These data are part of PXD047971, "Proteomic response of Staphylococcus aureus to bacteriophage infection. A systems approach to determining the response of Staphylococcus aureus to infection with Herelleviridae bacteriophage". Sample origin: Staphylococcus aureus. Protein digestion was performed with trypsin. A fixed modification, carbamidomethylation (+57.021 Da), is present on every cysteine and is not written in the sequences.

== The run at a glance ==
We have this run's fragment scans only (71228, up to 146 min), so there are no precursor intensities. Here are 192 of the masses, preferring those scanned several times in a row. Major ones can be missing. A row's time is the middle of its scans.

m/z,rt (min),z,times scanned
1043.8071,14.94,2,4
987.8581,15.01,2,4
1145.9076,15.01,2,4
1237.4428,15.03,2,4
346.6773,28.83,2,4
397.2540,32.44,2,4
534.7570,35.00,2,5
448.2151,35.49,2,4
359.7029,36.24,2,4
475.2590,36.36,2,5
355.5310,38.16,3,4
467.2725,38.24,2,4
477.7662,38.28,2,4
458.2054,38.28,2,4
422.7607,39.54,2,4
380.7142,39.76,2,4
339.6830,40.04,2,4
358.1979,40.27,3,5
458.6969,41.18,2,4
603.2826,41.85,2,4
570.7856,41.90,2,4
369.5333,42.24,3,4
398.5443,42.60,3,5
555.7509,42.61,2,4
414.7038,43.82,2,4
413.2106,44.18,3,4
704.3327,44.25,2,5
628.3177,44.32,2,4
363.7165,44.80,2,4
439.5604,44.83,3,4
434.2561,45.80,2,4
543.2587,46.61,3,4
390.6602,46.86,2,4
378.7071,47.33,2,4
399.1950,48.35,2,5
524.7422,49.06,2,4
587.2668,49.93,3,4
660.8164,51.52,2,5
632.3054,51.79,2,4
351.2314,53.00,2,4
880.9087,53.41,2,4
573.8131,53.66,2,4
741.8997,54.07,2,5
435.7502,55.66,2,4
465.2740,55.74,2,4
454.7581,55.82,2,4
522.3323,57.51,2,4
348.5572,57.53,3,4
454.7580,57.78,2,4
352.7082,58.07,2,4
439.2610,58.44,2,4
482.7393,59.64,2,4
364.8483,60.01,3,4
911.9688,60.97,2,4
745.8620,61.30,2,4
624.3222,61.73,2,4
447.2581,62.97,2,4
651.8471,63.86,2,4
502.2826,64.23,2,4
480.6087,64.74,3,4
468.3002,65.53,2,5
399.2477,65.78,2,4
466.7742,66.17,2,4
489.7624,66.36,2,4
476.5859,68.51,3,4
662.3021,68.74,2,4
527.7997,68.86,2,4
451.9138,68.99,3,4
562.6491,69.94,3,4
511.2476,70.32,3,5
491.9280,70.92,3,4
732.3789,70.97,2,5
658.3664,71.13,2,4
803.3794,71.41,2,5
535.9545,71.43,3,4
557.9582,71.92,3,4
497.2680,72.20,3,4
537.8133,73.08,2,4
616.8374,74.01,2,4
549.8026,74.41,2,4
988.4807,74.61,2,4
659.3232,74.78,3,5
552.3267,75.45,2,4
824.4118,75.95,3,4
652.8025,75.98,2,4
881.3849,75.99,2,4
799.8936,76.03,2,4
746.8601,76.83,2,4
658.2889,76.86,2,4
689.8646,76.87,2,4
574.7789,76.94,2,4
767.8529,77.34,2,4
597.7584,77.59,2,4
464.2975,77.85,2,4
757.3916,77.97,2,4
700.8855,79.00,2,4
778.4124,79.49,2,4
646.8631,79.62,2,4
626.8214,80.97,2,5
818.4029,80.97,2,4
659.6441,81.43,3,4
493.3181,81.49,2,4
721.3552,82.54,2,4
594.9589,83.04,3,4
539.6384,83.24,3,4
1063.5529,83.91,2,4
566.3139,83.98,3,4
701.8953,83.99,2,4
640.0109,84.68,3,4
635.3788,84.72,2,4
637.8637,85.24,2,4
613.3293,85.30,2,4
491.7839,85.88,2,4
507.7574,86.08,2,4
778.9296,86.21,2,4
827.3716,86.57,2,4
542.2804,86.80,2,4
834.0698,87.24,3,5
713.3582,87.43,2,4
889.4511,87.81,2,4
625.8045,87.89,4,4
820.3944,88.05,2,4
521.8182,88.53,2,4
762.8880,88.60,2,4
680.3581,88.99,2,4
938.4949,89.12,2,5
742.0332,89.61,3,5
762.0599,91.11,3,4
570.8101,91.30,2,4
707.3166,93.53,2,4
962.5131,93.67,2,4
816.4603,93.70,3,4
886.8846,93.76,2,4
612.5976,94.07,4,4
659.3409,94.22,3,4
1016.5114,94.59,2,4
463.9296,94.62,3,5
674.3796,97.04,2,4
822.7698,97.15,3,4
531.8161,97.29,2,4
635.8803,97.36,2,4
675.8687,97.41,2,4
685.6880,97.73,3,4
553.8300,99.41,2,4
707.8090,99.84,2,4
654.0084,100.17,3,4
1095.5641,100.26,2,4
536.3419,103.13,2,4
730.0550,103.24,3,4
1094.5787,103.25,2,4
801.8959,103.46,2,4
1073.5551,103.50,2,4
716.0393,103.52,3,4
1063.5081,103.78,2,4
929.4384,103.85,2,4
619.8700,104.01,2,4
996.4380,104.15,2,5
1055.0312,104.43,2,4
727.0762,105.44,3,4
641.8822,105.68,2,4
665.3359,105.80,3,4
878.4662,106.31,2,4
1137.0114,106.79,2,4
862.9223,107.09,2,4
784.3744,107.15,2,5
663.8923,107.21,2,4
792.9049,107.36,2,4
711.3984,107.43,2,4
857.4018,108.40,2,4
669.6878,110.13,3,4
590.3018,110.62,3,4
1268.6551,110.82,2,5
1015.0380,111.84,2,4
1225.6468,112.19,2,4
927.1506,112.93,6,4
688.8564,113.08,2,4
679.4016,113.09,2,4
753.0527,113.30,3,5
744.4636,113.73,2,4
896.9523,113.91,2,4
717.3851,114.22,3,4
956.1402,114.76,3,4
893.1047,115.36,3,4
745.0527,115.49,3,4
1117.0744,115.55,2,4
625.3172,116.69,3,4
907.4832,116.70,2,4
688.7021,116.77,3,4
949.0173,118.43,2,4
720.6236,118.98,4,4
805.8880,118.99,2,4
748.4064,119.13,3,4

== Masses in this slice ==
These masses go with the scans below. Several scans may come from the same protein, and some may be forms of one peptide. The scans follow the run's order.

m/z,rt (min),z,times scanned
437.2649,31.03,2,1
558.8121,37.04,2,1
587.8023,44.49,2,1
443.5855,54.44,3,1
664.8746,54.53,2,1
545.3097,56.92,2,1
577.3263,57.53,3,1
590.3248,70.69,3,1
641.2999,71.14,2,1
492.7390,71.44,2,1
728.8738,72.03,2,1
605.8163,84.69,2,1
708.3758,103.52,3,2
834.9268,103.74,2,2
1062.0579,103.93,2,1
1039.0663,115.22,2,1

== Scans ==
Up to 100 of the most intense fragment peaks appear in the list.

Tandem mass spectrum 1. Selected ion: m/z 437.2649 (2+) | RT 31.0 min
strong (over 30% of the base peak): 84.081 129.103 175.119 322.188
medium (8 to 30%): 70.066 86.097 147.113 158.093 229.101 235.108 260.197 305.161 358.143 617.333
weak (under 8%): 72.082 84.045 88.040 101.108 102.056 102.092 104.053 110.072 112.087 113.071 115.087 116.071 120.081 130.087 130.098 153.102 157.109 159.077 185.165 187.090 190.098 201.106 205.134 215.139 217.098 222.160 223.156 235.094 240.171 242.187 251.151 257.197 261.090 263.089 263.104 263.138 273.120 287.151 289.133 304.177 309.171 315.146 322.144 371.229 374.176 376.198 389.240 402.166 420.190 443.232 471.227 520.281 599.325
Explained peaks:
* 70.066 = immonium P
* 84.045 = immonium E-H2O
* 84.081 = immonium K-NH3
* 86.097 = immonium L/I
* 101.108 = a1
* 102.056 = immonium E
* 104.053 = immonium M
* 129.103 = y1-H2O
* 130.087 = y1-NH3
* 147.113 = y1
* 240.171 = b2-NH3
* 242.187 = y2-H2O
* 257.197 = b2
* 260.197 = y2
* 309.171 = y5^2
* 371.229 = y3-H2O
* 389.240 = y3
* 520.281 = y4
* 599.325 = y5-H2O
* 617.333 = y5
Matches:
#1 KKPMEIK [99%]
From: M20/M25/M40 family metallo-hydrolase (GAY51_09285, A0A6A9GVH4)

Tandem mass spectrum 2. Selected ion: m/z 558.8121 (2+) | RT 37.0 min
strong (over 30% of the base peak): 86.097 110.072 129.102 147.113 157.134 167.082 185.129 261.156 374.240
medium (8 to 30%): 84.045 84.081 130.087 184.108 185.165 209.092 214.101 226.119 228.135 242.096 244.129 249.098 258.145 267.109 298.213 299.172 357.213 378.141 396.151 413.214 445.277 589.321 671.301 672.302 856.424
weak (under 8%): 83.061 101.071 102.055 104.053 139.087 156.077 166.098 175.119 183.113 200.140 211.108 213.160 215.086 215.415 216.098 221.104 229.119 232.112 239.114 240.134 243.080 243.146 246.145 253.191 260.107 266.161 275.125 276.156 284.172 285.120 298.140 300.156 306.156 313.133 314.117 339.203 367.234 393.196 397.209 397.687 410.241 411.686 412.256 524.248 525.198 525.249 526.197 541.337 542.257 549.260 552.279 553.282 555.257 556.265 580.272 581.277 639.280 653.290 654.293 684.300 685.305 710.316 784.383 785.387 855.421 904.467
Explained peaks: none
Matches: no peptide assigned

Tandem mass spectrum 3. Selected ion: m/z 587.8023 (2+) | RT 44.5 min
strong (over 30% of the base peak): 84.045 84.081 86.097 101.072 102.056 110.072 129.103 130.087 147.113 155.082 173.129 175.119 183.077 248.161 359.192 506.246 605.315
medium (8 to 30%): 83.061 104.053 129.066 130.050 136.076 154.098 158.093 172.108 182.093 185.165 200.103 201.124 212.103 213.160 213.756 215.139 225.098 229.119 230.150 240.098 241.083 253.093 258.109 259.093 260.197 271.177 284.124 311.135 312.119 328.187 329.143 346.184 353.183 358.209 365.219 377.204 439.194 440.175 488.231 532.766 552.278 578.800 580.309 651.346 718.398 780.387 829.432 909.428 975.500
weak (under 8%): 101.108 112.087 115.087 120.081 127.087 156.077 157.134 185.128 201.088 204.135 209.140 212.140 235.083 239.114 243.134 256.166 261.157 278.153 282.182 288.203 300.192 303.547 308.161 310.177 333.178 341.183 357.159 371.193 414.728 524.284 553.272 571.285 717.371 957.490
Explained peaks:
* 84.045 = immonium E-H2O
* 84.081 = immonium K-NH3
* 86.097 = immonium L/I
* 101.072 = a1
* 101.108 = immonium K
* 102.056 = immonium E
* 129.103 = y1-H2O
* 130.087 = y1-NH3
* 147.113 = y1
* 172.108 = a2
* 182.093 = b2-H2O
* 183.077 = b2-NH3
* 185.165 = int(LV-CO)
* 200.103 = b2
* 201.088 = int(AE)
* 201.124 = int(VE-CO)
* 213.160 = int(LV)
* 229.119 = int(VE)
* 230.150 = y2-H2O
* 240.098 = int(EQ-H2O)
* 241.083 = int(EE-H2O)
* 248.161 = y2
* 258.109 = int(EQ)
* 259.093 = int(EE)
* 311.135 = b3-H2O
* 312.119 = b3-NH3
* 329.143 = b3
* 353.183 = int(EQL-H2O)
* 359.192 = y3-H2O
* 371.193 = int(EQL)
* 377.204 = y3
* 414.728 = y7-H2O^2
* 439.194 = b4-H2O
* 440.175 = b4-NH3
* 488.231 = y4-H2O
* 506.246 = y4
* 552.278 = b5-H2O
* 578.800 = precursor-H2O^2
* 605.315 = y5
* 651.346 = b6-H2O
* 718.398 = y6
* 780.387 = b7-H2O
* 829.432 = y7-NH3
* 909.428 = b8-H2O
* 957.490 = y8-H2O
* 975.500 = y8
Matches:
#1 QAEQLVEETK [99%]
From: ABC transporter substrate-binding protein (TMSFP482_05590, A0A5S9ETH7)

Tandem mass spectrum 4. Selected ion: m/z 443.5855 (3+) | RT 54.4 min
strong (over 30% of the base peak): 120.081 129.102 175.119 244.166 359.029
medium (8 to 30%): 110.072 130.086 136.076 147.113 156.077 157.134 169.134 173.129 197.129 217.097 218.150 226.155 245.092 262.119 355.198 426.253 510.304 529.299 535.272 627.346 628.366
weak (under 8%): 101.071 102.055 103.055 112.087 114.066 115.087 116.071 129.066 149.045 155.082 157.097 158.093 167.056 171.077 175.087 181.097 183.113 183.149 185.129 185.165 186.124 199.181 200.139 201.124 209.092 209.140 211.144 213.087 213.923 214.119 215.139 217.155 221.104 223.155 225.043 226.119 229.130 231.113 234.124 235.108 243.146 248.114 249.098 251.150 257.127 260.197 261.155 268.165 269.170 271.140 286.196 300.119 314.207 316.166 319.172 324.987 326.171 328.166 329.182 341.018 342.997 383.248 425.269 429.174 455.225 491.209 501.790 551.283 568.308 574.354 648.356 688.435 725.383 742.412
Explained peaks:
* 102.055 = immonium E
* 129.102 = y1-H2O
* 130.086 = y1-NH3
* 147.113 = y1
* 200.139 = y2-H2O
* 201.124 = y2-NH3
* 218.150 = y2
* 226.119 = b2-NH3
* 243.146 = b2
* 316.166 = y6-NH3^2
* 329.182 = y3-H2O
* 455.225 = b4
* 535.272 = y5
* 551.283 = b5-NH3
* 568.308 = b5
* 648.356 = y6
Matches:
#1 KNPDILISTEAK [90%]
From: ABC transporter substrate-binding protein (TMSFP482_05590, A0A5S9ETH7)

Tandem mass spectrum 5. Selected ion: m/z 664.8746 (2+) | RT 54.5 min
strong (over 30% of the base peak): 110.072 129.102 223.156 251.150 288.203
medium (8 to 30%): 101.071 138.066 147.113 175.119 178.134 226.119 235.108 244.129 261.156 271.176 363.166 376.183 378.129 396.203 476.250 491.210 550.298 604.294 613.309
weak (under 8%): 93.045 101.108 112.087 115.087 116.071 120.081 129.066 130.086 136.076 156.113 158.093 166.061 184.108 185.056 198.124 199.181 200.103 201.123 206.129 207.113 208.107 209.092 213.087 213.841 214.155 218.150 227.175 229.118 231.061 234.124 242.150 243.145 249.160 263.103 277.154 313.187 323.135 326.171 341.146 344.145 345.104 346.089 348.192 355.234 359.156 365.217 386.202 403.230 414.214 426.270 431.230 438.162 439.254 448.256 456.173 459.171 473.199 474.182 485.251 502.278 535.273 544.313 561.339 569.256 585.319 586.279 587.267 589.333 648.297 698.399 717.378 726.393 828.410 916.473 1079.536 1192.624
Same neutral mass as scan 4, at another charge and at about the same time. Recurring here: that scan's b2, y1, y2 and y5.
Explained peaks:
* 101.108 = a1
* 129.102 = y1-H2O
* 130.086 = y1-NH3
* 147.113 = y1
* 201.123 = y2-NH3
* 218.150 = y2
* 226.119 = b2-NH3
* 243.145 = b2
* 535.273 = y5
* 550.298 = b5-H2O
Matches:
#1 KNPDILISTEAK [90%]
From: ABC transporter substrate-binding protein (TMSFP482_05590, A0A5S9ETH7)
Apparently also in the isolation window: HIYAQIIDDNK (2+, m/z 665.34): b2 251.150, y2 261.156, y3 376.183, b3 414.214, b4 485.251, y4 491.210, y5 604.294, b5 613.309, y6 717.378, b6 726.393, y8 916.473, y9 1079.536, y10 1192.624

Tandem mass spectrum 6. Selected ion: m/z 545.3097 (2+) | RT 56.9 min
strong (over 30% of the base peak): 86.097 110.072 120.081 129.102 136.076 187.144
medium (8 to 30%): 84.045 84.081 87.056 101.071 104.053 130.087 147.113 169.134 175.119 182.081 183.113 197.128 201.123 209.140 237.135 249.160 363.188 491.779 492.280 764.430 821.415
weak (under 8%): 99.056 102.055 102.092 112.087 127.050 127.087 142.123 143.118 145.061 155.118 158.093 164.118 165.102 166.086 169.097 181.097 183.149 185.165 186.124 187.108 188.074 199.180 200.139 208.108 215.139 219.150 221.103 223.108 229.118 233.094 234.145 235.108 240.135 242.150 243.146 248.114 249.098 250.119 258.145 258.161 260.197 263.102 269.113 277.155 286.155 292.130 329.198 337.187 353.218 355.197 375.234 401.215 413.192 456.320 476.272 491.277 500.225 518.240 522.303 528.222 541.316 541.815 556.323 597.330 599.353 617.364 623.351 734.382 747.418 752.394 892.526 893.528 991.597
Explained peaks:
* 84.045 = immonium E-H2O
* 84.081 = immonium K-NH3
* 86.097 = immonium L/I
* 101.071 = immonium Q
* 102.055 = immonium E
* 129.102 = y1-H2O
* 130.087 = y1-NH3
* 147.113 = y1
* 187.144 = a2
* 197.128 = b2-H2O
* 215.139 = b2
* 258.145 = y2-H2O
* 363.188 = y3
* 476.272 = y4
* 597.330 = b6-NH3
Matches:
#1 TLQGTIISEK [65%]
From: ABC transporter permease (EIH03_11955, A0AB37XSX7), if the peptide is right

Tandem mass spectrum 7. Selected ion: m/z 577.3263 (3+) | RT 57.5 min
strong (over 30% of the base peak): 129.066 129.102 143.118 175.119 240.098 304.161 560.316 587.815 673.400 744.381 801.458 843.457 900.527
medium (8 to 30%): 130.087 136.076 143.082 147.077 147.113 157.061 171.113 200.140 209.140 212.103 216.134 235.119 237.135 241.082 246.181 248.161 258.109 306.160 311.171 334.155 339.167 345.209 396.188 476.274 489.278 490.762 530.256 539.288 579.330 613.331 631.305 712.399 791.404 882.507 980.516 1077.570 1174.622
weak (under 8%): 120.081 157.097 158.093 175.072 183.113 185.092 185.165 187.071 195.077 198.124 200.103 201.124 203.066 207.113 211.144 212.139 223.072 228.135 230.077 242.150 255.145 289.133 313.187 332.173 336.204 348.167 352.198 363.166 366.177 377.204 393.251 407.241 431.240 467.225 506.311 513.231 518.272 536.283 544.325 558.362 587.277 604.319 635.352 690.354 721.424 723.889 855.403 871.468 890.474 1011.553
Explained peaks:
* 143.118 = a2
* 158.093 = y1-NH3
* 171.113 = b2
* 175.119 = y1
* 304.161 = y2
* 313.187 = int(SKP)
* 332.173 = int(PPH)
* 431.240 = int(PPHV)
* 490.762 = y8^2
* 513.231 = y4-NH3
* 530.256 = y4
* 539.288 = y9^2
* 544.325 = int(PPHVL)
* 587.815 = y10^2
* 631.305 = y5
* 723.889 = y13^2
* 843.457 = y7
* 980.516 = y8
* 1077.570 = y9
* 1174.622 = y10
Matches:
#1 GIIGSKPPHVLTPEER [99%]
From: M20/M25/M40 family metallo-hydrolase (GAY51_09285, A0A6A9GVH4)

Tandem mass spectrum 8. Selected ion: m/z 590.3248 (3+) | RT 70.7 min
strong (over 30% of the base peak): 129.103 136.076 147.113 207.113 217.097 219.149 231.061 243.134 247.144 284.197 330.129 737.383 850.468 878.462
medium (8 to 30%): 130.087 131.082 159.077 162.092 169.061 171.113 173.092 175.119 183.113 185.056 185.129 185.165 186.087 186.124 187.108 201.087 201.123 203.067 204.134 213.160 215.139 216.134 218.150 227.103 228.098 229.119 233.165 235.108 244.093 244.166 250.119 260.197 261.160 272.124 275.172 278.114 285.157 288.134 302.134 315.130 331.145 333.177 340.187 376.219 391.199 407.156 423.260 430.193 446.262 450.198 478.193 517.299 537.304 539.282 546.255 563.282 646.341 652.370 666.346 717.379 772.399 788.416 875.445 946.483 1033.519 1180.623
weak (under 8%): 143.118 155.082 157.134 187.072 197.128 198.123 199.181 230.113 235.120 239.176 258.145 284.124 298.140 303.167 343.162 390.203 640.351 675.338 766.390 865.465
Explained peaks:
* 129.103 = y1-H2O
* 130.087 = y1-NH3
* 136.076 = immonium Y
* 147.113 = y1
* 186.124 = y2-H2O
* 187.108 = y2-NH3
* 204.134 = y2
* 219.149 = a2
* 230.113 = int(TAG)
* 247.144 = b2
* 258.145 = y3-NH3
* 275.172 = y3
* 285.157 = int(SSK-H2O)
* 303.167 = int(SSK)
* 340.187 = int(PEI)
* 376.219 = y4
* 390.203 = int(FIE)
* 539.282 = y5
* 640.351 = y12^2
* 652.370 = y6
* 675.338 = int(PEIYTA)
* 878.462 = y8
* 1180.623 = y11
Matches:
#1 VFIEVSSKPEIYTAGK isolated at M+1 [99%]
From: ABC transporter substrate-binding protein (TMSFP482_05590, A0A5S9ETH7)

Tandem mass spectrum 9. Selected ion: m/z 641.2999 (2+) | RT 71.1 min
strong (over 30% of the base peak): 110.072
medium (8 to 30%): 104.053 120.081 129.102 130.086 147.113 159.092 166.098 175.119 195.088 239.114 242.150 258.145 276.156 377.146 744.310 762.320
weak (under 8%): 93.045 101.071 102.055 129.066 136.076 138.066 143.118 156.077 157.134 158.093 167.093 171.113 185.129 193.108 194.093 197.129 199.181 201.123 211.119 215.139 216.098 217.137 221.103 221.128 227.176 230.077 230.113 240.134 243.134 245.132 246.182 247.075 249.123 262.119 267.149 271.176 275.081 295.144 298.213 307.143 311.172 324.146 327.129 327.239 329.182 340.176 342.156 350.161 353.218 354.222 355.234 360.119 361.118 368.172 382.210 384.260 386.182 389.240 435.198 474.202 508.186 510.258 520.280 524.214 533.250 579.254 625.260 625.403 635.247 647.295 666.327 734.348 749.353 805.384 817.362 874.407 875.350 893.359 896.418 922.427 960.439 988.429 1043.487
Explained peaks:
* 102.055 = immonium E
* 104.053 = immonium M
* 110.072 = immonium H
* 120.081 = immonium F
* 129.102 = y1-H2O
* 130.086 = y1-NH3
* 147.113 = y1
* 211.119 = a2
* 215.139 = int(LE-CO)
* 217.137 = int(ML-CO)
* 221.103 = b2-H2O
* 221.128 = int(TF-CO)
* 230.077 = int(ND)
* 239.114 = b2
* 243.134 = int(LE)
* 245.132 = int(ML)
* 247.075 = int(DM)
* 249.123 = int(TF)
* 258.145 = y2-H2O
* 262.119 = int(FN)
* 267.149 = int(FF-CO)
* 276.156 = y2
* 295.144 = int(FF)
* 361.118 = int(NDM)
* 368.172 = b3-H2O
* 377.146 = int(FND)
* 386.182 = b3
* 389.240 = y3
* 474.202 = int(NDML)
* 508.186 = int(FNDM)
* 520.280 = y4
* 524.214 = int(FFND)
* 533.250 = b4
* 647.295 = b5
* 744.310 = b6-H2O
* 749.353 = y6
* 762.320 = b6
* 875.350 = b7-H2O
* 893.359 = b7
* 896.418 = y7
* 988.429 = b8-H2O
* 1043.487 = y8
Matches:
#1 HTFFNDMLEK [99%]
From: ABC transporter substrate-binding protein (TMSFP482_05590, A0A5S9ETH7)

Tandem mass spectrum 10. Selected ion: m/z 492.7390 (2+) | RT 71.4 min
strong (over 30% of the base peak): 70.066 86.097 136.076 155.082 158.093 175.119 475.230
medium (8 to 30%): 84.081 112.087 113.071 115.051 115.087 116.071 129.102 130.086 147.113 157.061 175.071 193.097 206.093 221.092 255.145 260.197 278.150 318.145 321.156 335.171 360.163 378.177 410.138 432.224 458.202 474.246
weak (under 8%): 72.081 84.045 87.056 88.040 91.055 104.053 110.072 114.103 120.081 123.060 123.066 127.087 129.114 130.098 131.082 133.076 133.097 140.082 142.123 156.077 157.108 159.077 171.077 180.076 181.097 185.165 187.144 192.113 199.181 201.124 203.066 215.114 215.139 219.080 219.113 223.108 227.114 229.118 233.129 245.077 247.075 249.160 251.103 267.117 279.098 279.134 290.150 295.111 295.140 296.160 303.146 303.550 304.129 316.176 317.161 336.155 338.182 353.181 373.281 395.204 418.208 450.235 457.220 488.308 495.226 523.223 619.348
Explained peaks:
* 84.081 = immonium K-NH3
* 86.097 = immonium L/I
* 88.040 = immonium D
* 104.053 = immonium M
* 129.102 = y1-H2O
* 130.086 = y1-NH3
* 136.076 = immonium Y
* 147.113 = y1
* 175.071 = a2
* 203.066 = b2
* 260.197 = y2
* 373.281 = y3
* 488.308 = y4
* 619.348 = y5
Matches:
#1 SDYMDIIK [99%]
From: ABC transporter substrate-binding protein (TMSFP482_05590, A0A5S9ETH7)

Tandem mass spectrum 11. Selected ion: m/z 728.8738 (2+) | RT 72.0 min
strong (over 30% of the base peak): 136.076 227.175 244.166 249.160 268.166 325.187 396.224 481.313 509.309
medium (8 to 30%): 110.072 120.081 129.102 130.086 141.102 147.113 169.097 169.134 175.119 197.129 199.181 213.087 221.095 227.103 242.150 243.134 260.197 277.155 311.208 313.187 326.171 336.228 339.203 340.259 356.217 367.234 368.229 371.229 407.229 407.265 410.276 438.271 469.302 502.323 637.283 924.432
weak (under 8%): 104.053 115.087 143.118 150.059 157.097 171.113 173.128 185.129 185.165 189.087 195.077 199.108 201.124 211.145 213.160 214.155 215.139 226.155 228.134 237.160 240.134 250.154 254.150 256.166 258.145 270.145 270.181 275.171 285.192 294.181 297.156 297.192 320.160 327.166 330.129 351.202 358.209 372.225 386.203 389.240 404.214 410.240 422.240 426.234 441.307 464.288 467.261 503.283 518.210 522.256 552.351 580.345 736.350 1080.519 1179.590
Explained peaks:
* 129.102 = y1-H2O
* 130.086 = y1-NH3
* 136.076 = immonium Y
* 147.113 = y1
* 226.155 = y2-H2O
* 244.166 = y2
* 249.160 = a2
* 256.166 = int(VGV)
* 270.181 = int(IVG)
* 277.155 = b2
* 330.129 = int(VDD)
* 358.209 = b3-H2O
* 407.229 = y3
* 522.256 = y4
* 637.283 = y5
* 736.350 = y6
* 924.432 = y8
* 1080.519 = y10
* 1179.590 = y11
Matches:
#1 YIVGVSTVDDYPK isolated at M+1 [99%]
From: ABC transporter substrate-binding protein (TMSFP482_05590, A0A5S9ETH7)

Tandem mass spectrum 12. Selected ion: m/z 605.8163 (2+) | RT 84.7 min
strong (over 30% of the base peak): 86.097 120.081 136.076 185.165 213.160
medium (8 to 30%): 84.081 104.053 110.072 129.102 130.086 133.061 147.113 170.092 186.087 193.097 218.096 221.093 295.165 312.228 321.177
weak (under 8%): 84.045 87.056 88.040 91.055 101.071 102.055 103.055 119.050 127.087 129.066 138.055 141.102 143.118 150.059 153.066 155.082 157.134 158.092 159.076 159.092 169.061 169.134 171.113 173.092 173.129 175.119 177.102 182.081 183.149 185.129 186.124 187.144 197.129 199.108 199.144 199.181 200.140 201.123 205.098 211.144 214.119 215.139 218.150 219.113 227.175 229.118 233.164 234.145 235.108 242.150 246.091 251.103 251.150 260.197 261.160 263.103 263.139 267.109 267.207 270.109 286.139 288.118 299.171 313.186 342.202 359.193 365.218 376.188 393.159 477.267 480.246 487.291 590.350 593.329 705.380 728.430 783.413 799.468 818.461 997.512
Explained peaks:
* 84.081 = immonium K-NH3
* 86.097 = immonium L/I
* 87.056 = a1
* 88.040 = immonium D
* 104.053 = immonium M
* 120.081 = immonium F
* 129.102 = y1-H2O
* 130.086 = y1-NH3
* 147.113 = y1
* 218.096 = a2
* 234.145 = y2
* 246.091 = b2
* 286.139 = int(DIG)
* 321.177 = y3
* 342.202 = int(IDI)
* 376.188 = int(FID)
* 393.159 = b3
* 477.267 = y5
* 590.350 = y6
* 705.380 = y7
* 818.461 = y8
Matches:
#1 NMFIDIGVSSK [80%]
From: M20/M25/M40 family metallo-hydrolase (GAY51_09285, A0A6A9GVH4), if the peptide is right

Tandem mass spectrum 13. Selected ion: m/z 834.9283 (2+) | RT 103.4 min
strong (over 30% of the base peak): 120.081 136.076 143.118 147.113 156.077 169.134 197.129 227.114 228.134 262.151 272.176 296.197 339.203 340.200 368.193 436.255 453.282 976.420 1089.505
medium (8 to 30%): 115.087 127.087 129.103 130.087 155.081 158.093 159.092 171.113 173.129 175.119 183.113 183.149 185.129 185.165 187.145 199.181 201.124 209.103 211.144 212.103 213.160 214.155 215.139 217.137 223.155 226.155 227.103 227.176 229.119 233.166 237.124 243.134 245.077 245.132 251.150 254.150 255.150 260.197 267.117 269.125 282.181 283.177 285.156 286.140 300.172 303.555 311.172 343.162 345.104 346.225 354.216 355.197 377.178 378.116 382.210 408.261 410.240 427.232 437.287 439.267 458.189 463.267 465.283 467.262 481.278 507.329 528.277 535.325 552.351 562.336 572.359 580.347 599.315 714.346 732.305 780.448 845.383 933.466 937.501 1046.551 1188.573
Explained peaks:
* 143.118 = a2
* 156.077 = y1
* 171.113 = b2
* 209.103 = y2-H2O
* 212.103 = int(GGP)
* 227.114 = y2
* 228.134 = b3
* 254.150 = int(GPV)
* 269.125 = int(GGGP)
* 285.156 = b4
* 296.197 = int(PVV)
* 311.172 = int(GGPV)
* 340.200 = y3
* 354.216 = a5
* 378.116 = int(MMD)
* 382.210 = b5
* 427.232 = y4
* 453.282 = a6
* 463.267 = b6-H2O
* 481.278 = b6
* 528.277 = y5
* 552.351 = a7
* 562.336 = b7-H2O
* 580.347 = b7
* 599.315 = y6
* 714.346 = y7
* 845.383 = y8
* 937.501 = b10-H2O
* 976.420 = y9
* 1089.505 = y10
* 1188.573 = y11
Matches:
#1 LGGGPVVIMMDATSIAH [99%]
From: M20/M25/M40 family metallo-hydrolase (GAY51_09285, A0A6A9GVH4)

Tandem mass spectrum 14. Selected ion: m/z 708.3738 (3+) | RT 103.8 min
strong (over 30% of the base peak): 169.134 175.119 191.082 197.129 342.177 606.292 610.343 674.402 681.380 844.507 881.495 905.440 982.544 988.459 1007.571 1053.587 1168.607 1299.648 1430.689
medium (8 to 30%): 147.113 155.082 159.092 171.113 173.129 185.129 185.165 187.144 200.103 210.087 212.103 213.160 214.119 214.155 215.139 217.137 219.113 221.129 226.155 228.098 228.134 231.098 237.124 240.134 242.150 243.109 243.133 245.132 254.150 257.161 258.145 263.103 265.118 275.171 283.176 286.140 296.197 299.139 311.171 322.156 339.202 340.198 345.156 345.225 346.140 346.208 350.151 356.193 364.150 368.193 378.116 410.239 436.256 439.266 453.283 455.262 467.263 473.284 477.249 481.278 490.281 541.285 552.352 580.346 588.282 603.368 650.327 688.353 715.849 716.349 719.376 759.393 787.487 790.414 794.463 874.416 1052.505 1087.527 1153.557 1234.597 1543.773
Relative to scan 13, the neutral mass is about 454.26 Da heavier. Shared peaks include that scan's b2, b3, b6 and b7. Moved by the same mass: scan 13's y1 to 610.343 (y5 here), y2 to 681.380 (y6 here), y3 to 794.463 (y7 here), y4 to 881.495 (y8 here), y5 to 982.544 (y9 here).
Explained peaks:
* 171.113 = b2
* 175.119 = y1
* 212.103 = int(GGP)
* 228.134 = b3
* 254.150 = int(GPV)
* 296.197 = int(PVV)
* 311.171 = int(GGPV)
* 345.225 = y3
* 378.116 = int(MMD)
* 453.283 = a6
* 473.284 = y4
* 481.278 = b6
* 552.352 = a7
* 580.346 = b7
* 610.343 = y5
* 650.327 = y12^2
* 681.380 = y6
* 715.849 = y13^2
* 716.349 = y13^2 13C
* 794.463 = y7
* 881.495 = y8
* 982.544 = y9
* 1053.587 = y10
* 1168.607 = y11
* 1299.648 = y12
* 1430.689 = y13
* 1543.773 = y14
Matches:
#1 LGGGPVVIMMDATSIAHQGLR [99%]
From: M20/M25/M40 family metallo-hydrolase (GAY51_09285, A0A6A9GVH4)
Apparently also in the isolation window: YWASLGDVFVNDAFGTAHR (3+, m/z 709.34): b2 350.151, y5 541.285, y6 688.353, y7 759.393, y8 874.416, y9 988.459, y10 1087.527, y11 1234.597

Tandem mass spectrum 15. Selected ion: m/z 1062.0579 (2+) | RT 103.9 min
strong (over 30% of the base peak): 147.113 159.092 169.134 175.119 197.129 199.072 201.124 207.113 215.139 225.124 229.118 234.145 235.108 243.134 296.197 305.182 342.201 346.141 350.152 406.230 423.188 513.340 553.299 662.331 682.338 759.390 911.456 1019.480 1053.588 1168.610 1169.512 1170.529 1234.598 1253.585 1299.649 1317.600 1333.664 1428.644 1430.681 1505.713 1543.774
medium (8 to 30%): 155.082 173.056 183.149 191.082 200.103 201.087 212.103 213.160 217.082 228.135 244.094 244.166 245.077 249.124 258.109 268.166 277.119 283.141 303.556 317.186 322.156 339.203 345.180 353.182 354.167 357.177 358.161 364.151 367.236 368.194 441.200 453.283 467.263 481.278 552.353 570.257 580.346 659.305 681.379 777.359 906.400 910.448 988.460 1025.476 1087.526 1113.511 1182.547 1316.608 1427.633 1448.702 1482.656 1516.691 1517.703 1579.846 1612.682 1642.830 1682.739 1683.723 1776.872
The same neutral mass as scan 14, at another charge and at about the same time. Recurring here: scan 14's b7, y1, y6, y10, y11, y12, y13 and y14.
Explained peaks:
* 175.119 = y1
* 228.135 = b3
* 453.283 = a6
* 481.278 = b6
* 552.353 = a7
* 580.346 = b7
* 681.379 = y6
* 1053.588 = y10
* 1168.610 = y11
* 1299.649 = y12
* 1430.681 = y13
* 1543.774 = y14
* 1642.830 = y15
Matches:
#1 LGGGPVVIMMDATSIAHQGLR [90%]
From: M20/M25/M40 family metallo-hydrolase (GAY51_09285, A0A6A9GVH4)

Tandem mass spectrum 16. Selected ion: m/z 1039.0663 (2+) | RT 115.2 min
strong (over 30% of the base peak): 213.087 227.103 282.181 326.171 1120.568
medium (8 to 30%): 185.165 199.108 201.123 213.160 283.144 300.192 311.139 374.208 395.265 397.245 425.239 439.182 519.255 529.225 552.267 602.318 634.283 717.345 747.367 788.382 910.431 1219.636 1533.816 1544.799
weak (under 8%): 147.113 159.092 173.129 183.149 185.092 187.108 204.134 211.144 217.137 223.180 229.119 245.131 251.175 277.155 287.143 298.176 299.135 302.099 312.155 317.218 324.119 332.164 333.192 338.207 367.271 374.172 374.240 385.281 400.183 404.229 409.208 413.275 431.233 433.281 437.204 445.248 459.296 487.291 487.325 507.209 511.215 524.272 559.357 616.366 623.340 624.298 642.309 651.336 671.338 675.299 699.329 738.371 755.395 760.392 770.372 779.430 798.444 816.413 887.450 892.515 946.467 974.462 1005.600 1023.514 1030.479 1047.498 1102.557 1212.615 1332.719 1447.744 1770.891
Explained peaks:
* 147.113 = y1
* 185.165 = a2
* 187.108 = y2-NH3
* 204.134 = y2
* 213.160 = b2
* 282.181 = b3-H2O
* 300.192 = b3
* 317.218 = y3
* 374.240 = y4
* 385.281 = a4
* 395.265 = b4-H2O
* 413.275 = b4
* 487.325 = y5
* 616.366 = y6
* 779.430 = y7
* 892.515 = y8
* 1005.600 = y9
* 1533.816 = y14
Matches:
#1 IVSLMPSNTEILYELGLGK [99%]
From: ABC transporter substrate-binding protein (TMSFP482_05590, A0A5S9ETH7)

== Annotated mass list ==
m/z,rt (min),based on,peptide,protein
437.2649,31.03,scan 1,KKPMEIK,M20/M25/M40 family metallo-hydrolase (A0A6A9GVH4)
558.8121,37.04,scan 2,unlabelled,-
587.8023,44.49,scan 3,QAEQLVEETK,ABC transporter substrate-binding protein (A0A5S9ETH7)
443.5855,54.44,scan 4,KNPDILISTEAK,ABC transporter substrate-binding protein (A0A5S9ETH7)
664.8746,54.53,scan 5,KNPDILISTEAK,ABC transporter substrate-binding protein (A0A5S9ETH7)
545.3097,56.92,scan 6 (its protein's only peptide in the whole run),TLQGTIISEK (uncertain),"ABC transporter permease (A0AB37XSX7), if the peptide is right (rests on one peptide)"
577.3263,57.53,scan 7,GIIGSKPPHVLTPEER,M20/M25/M40 family metallo-hydrolase (A0A6A9GVH4)
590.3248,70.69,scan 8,VFIEVSSKPEIYTAGK isolated at M+1,ABC transporter substrate-binding protein (A0A5S9ETH7)
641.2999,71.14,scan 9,HTFFNDMLEK,ABC transporter substrate-binding protein (A0A5S9ETH7)
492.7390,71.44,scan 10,SDYMDIIK,ABC transporter substrate-binding protein (A0A5S9ETH7)
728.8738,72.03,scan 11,YIVGVSTVDDYPK isolated at M+1,ABC transporter substrate-binding protein (A0A5S9ETH7)
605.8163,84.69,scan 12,NMFIDIGVSSK (uncertain),"M20/M25/M40 family metallo-hydrolase (A0A6A9GVH4), if the peptide is right"
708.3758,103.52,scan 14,LGGGPVVIMMDATSIAHQGLR,M20/M25/M40 family metallo-hydrolase (A0A6A9GVH4)
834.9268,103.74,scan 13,LGGGPVVIMMDATSIAH,M20/M25/M40 family metallo-hydrolase (A0A6A9GVH4)
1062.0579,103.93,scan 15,LGGGPVVIMMDATSIAHQGLR,M20/M25/M40 family metallo-hydrolase (A0A6A9GVH4)
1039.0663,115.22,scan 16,IVSLMPSNTEILYELGLGK,ABC transporter substrate-binding protein (A0A5S9ETH7)

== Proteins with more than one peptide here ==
- Scans 1, 7, 13, 14 and 15: 4 peptides of M20/M25/M40 family metallo-hydrolase (GAY51_09285, A0A6A9GVH4). These scans cover residues 112-134 and 254-274 of its 358 residues. Scan 12 may belong here too.
- Scans 3, 4, 5, 8, 9, 10, 11 and 16: 7 peptides of ABC transporter substrate-binding protein (TMSFP482_05590, A0A5S9ETH7). These scans cover residues 42-73, 152-161, 180-205, 229-240 and 243-250 of its 295 residues.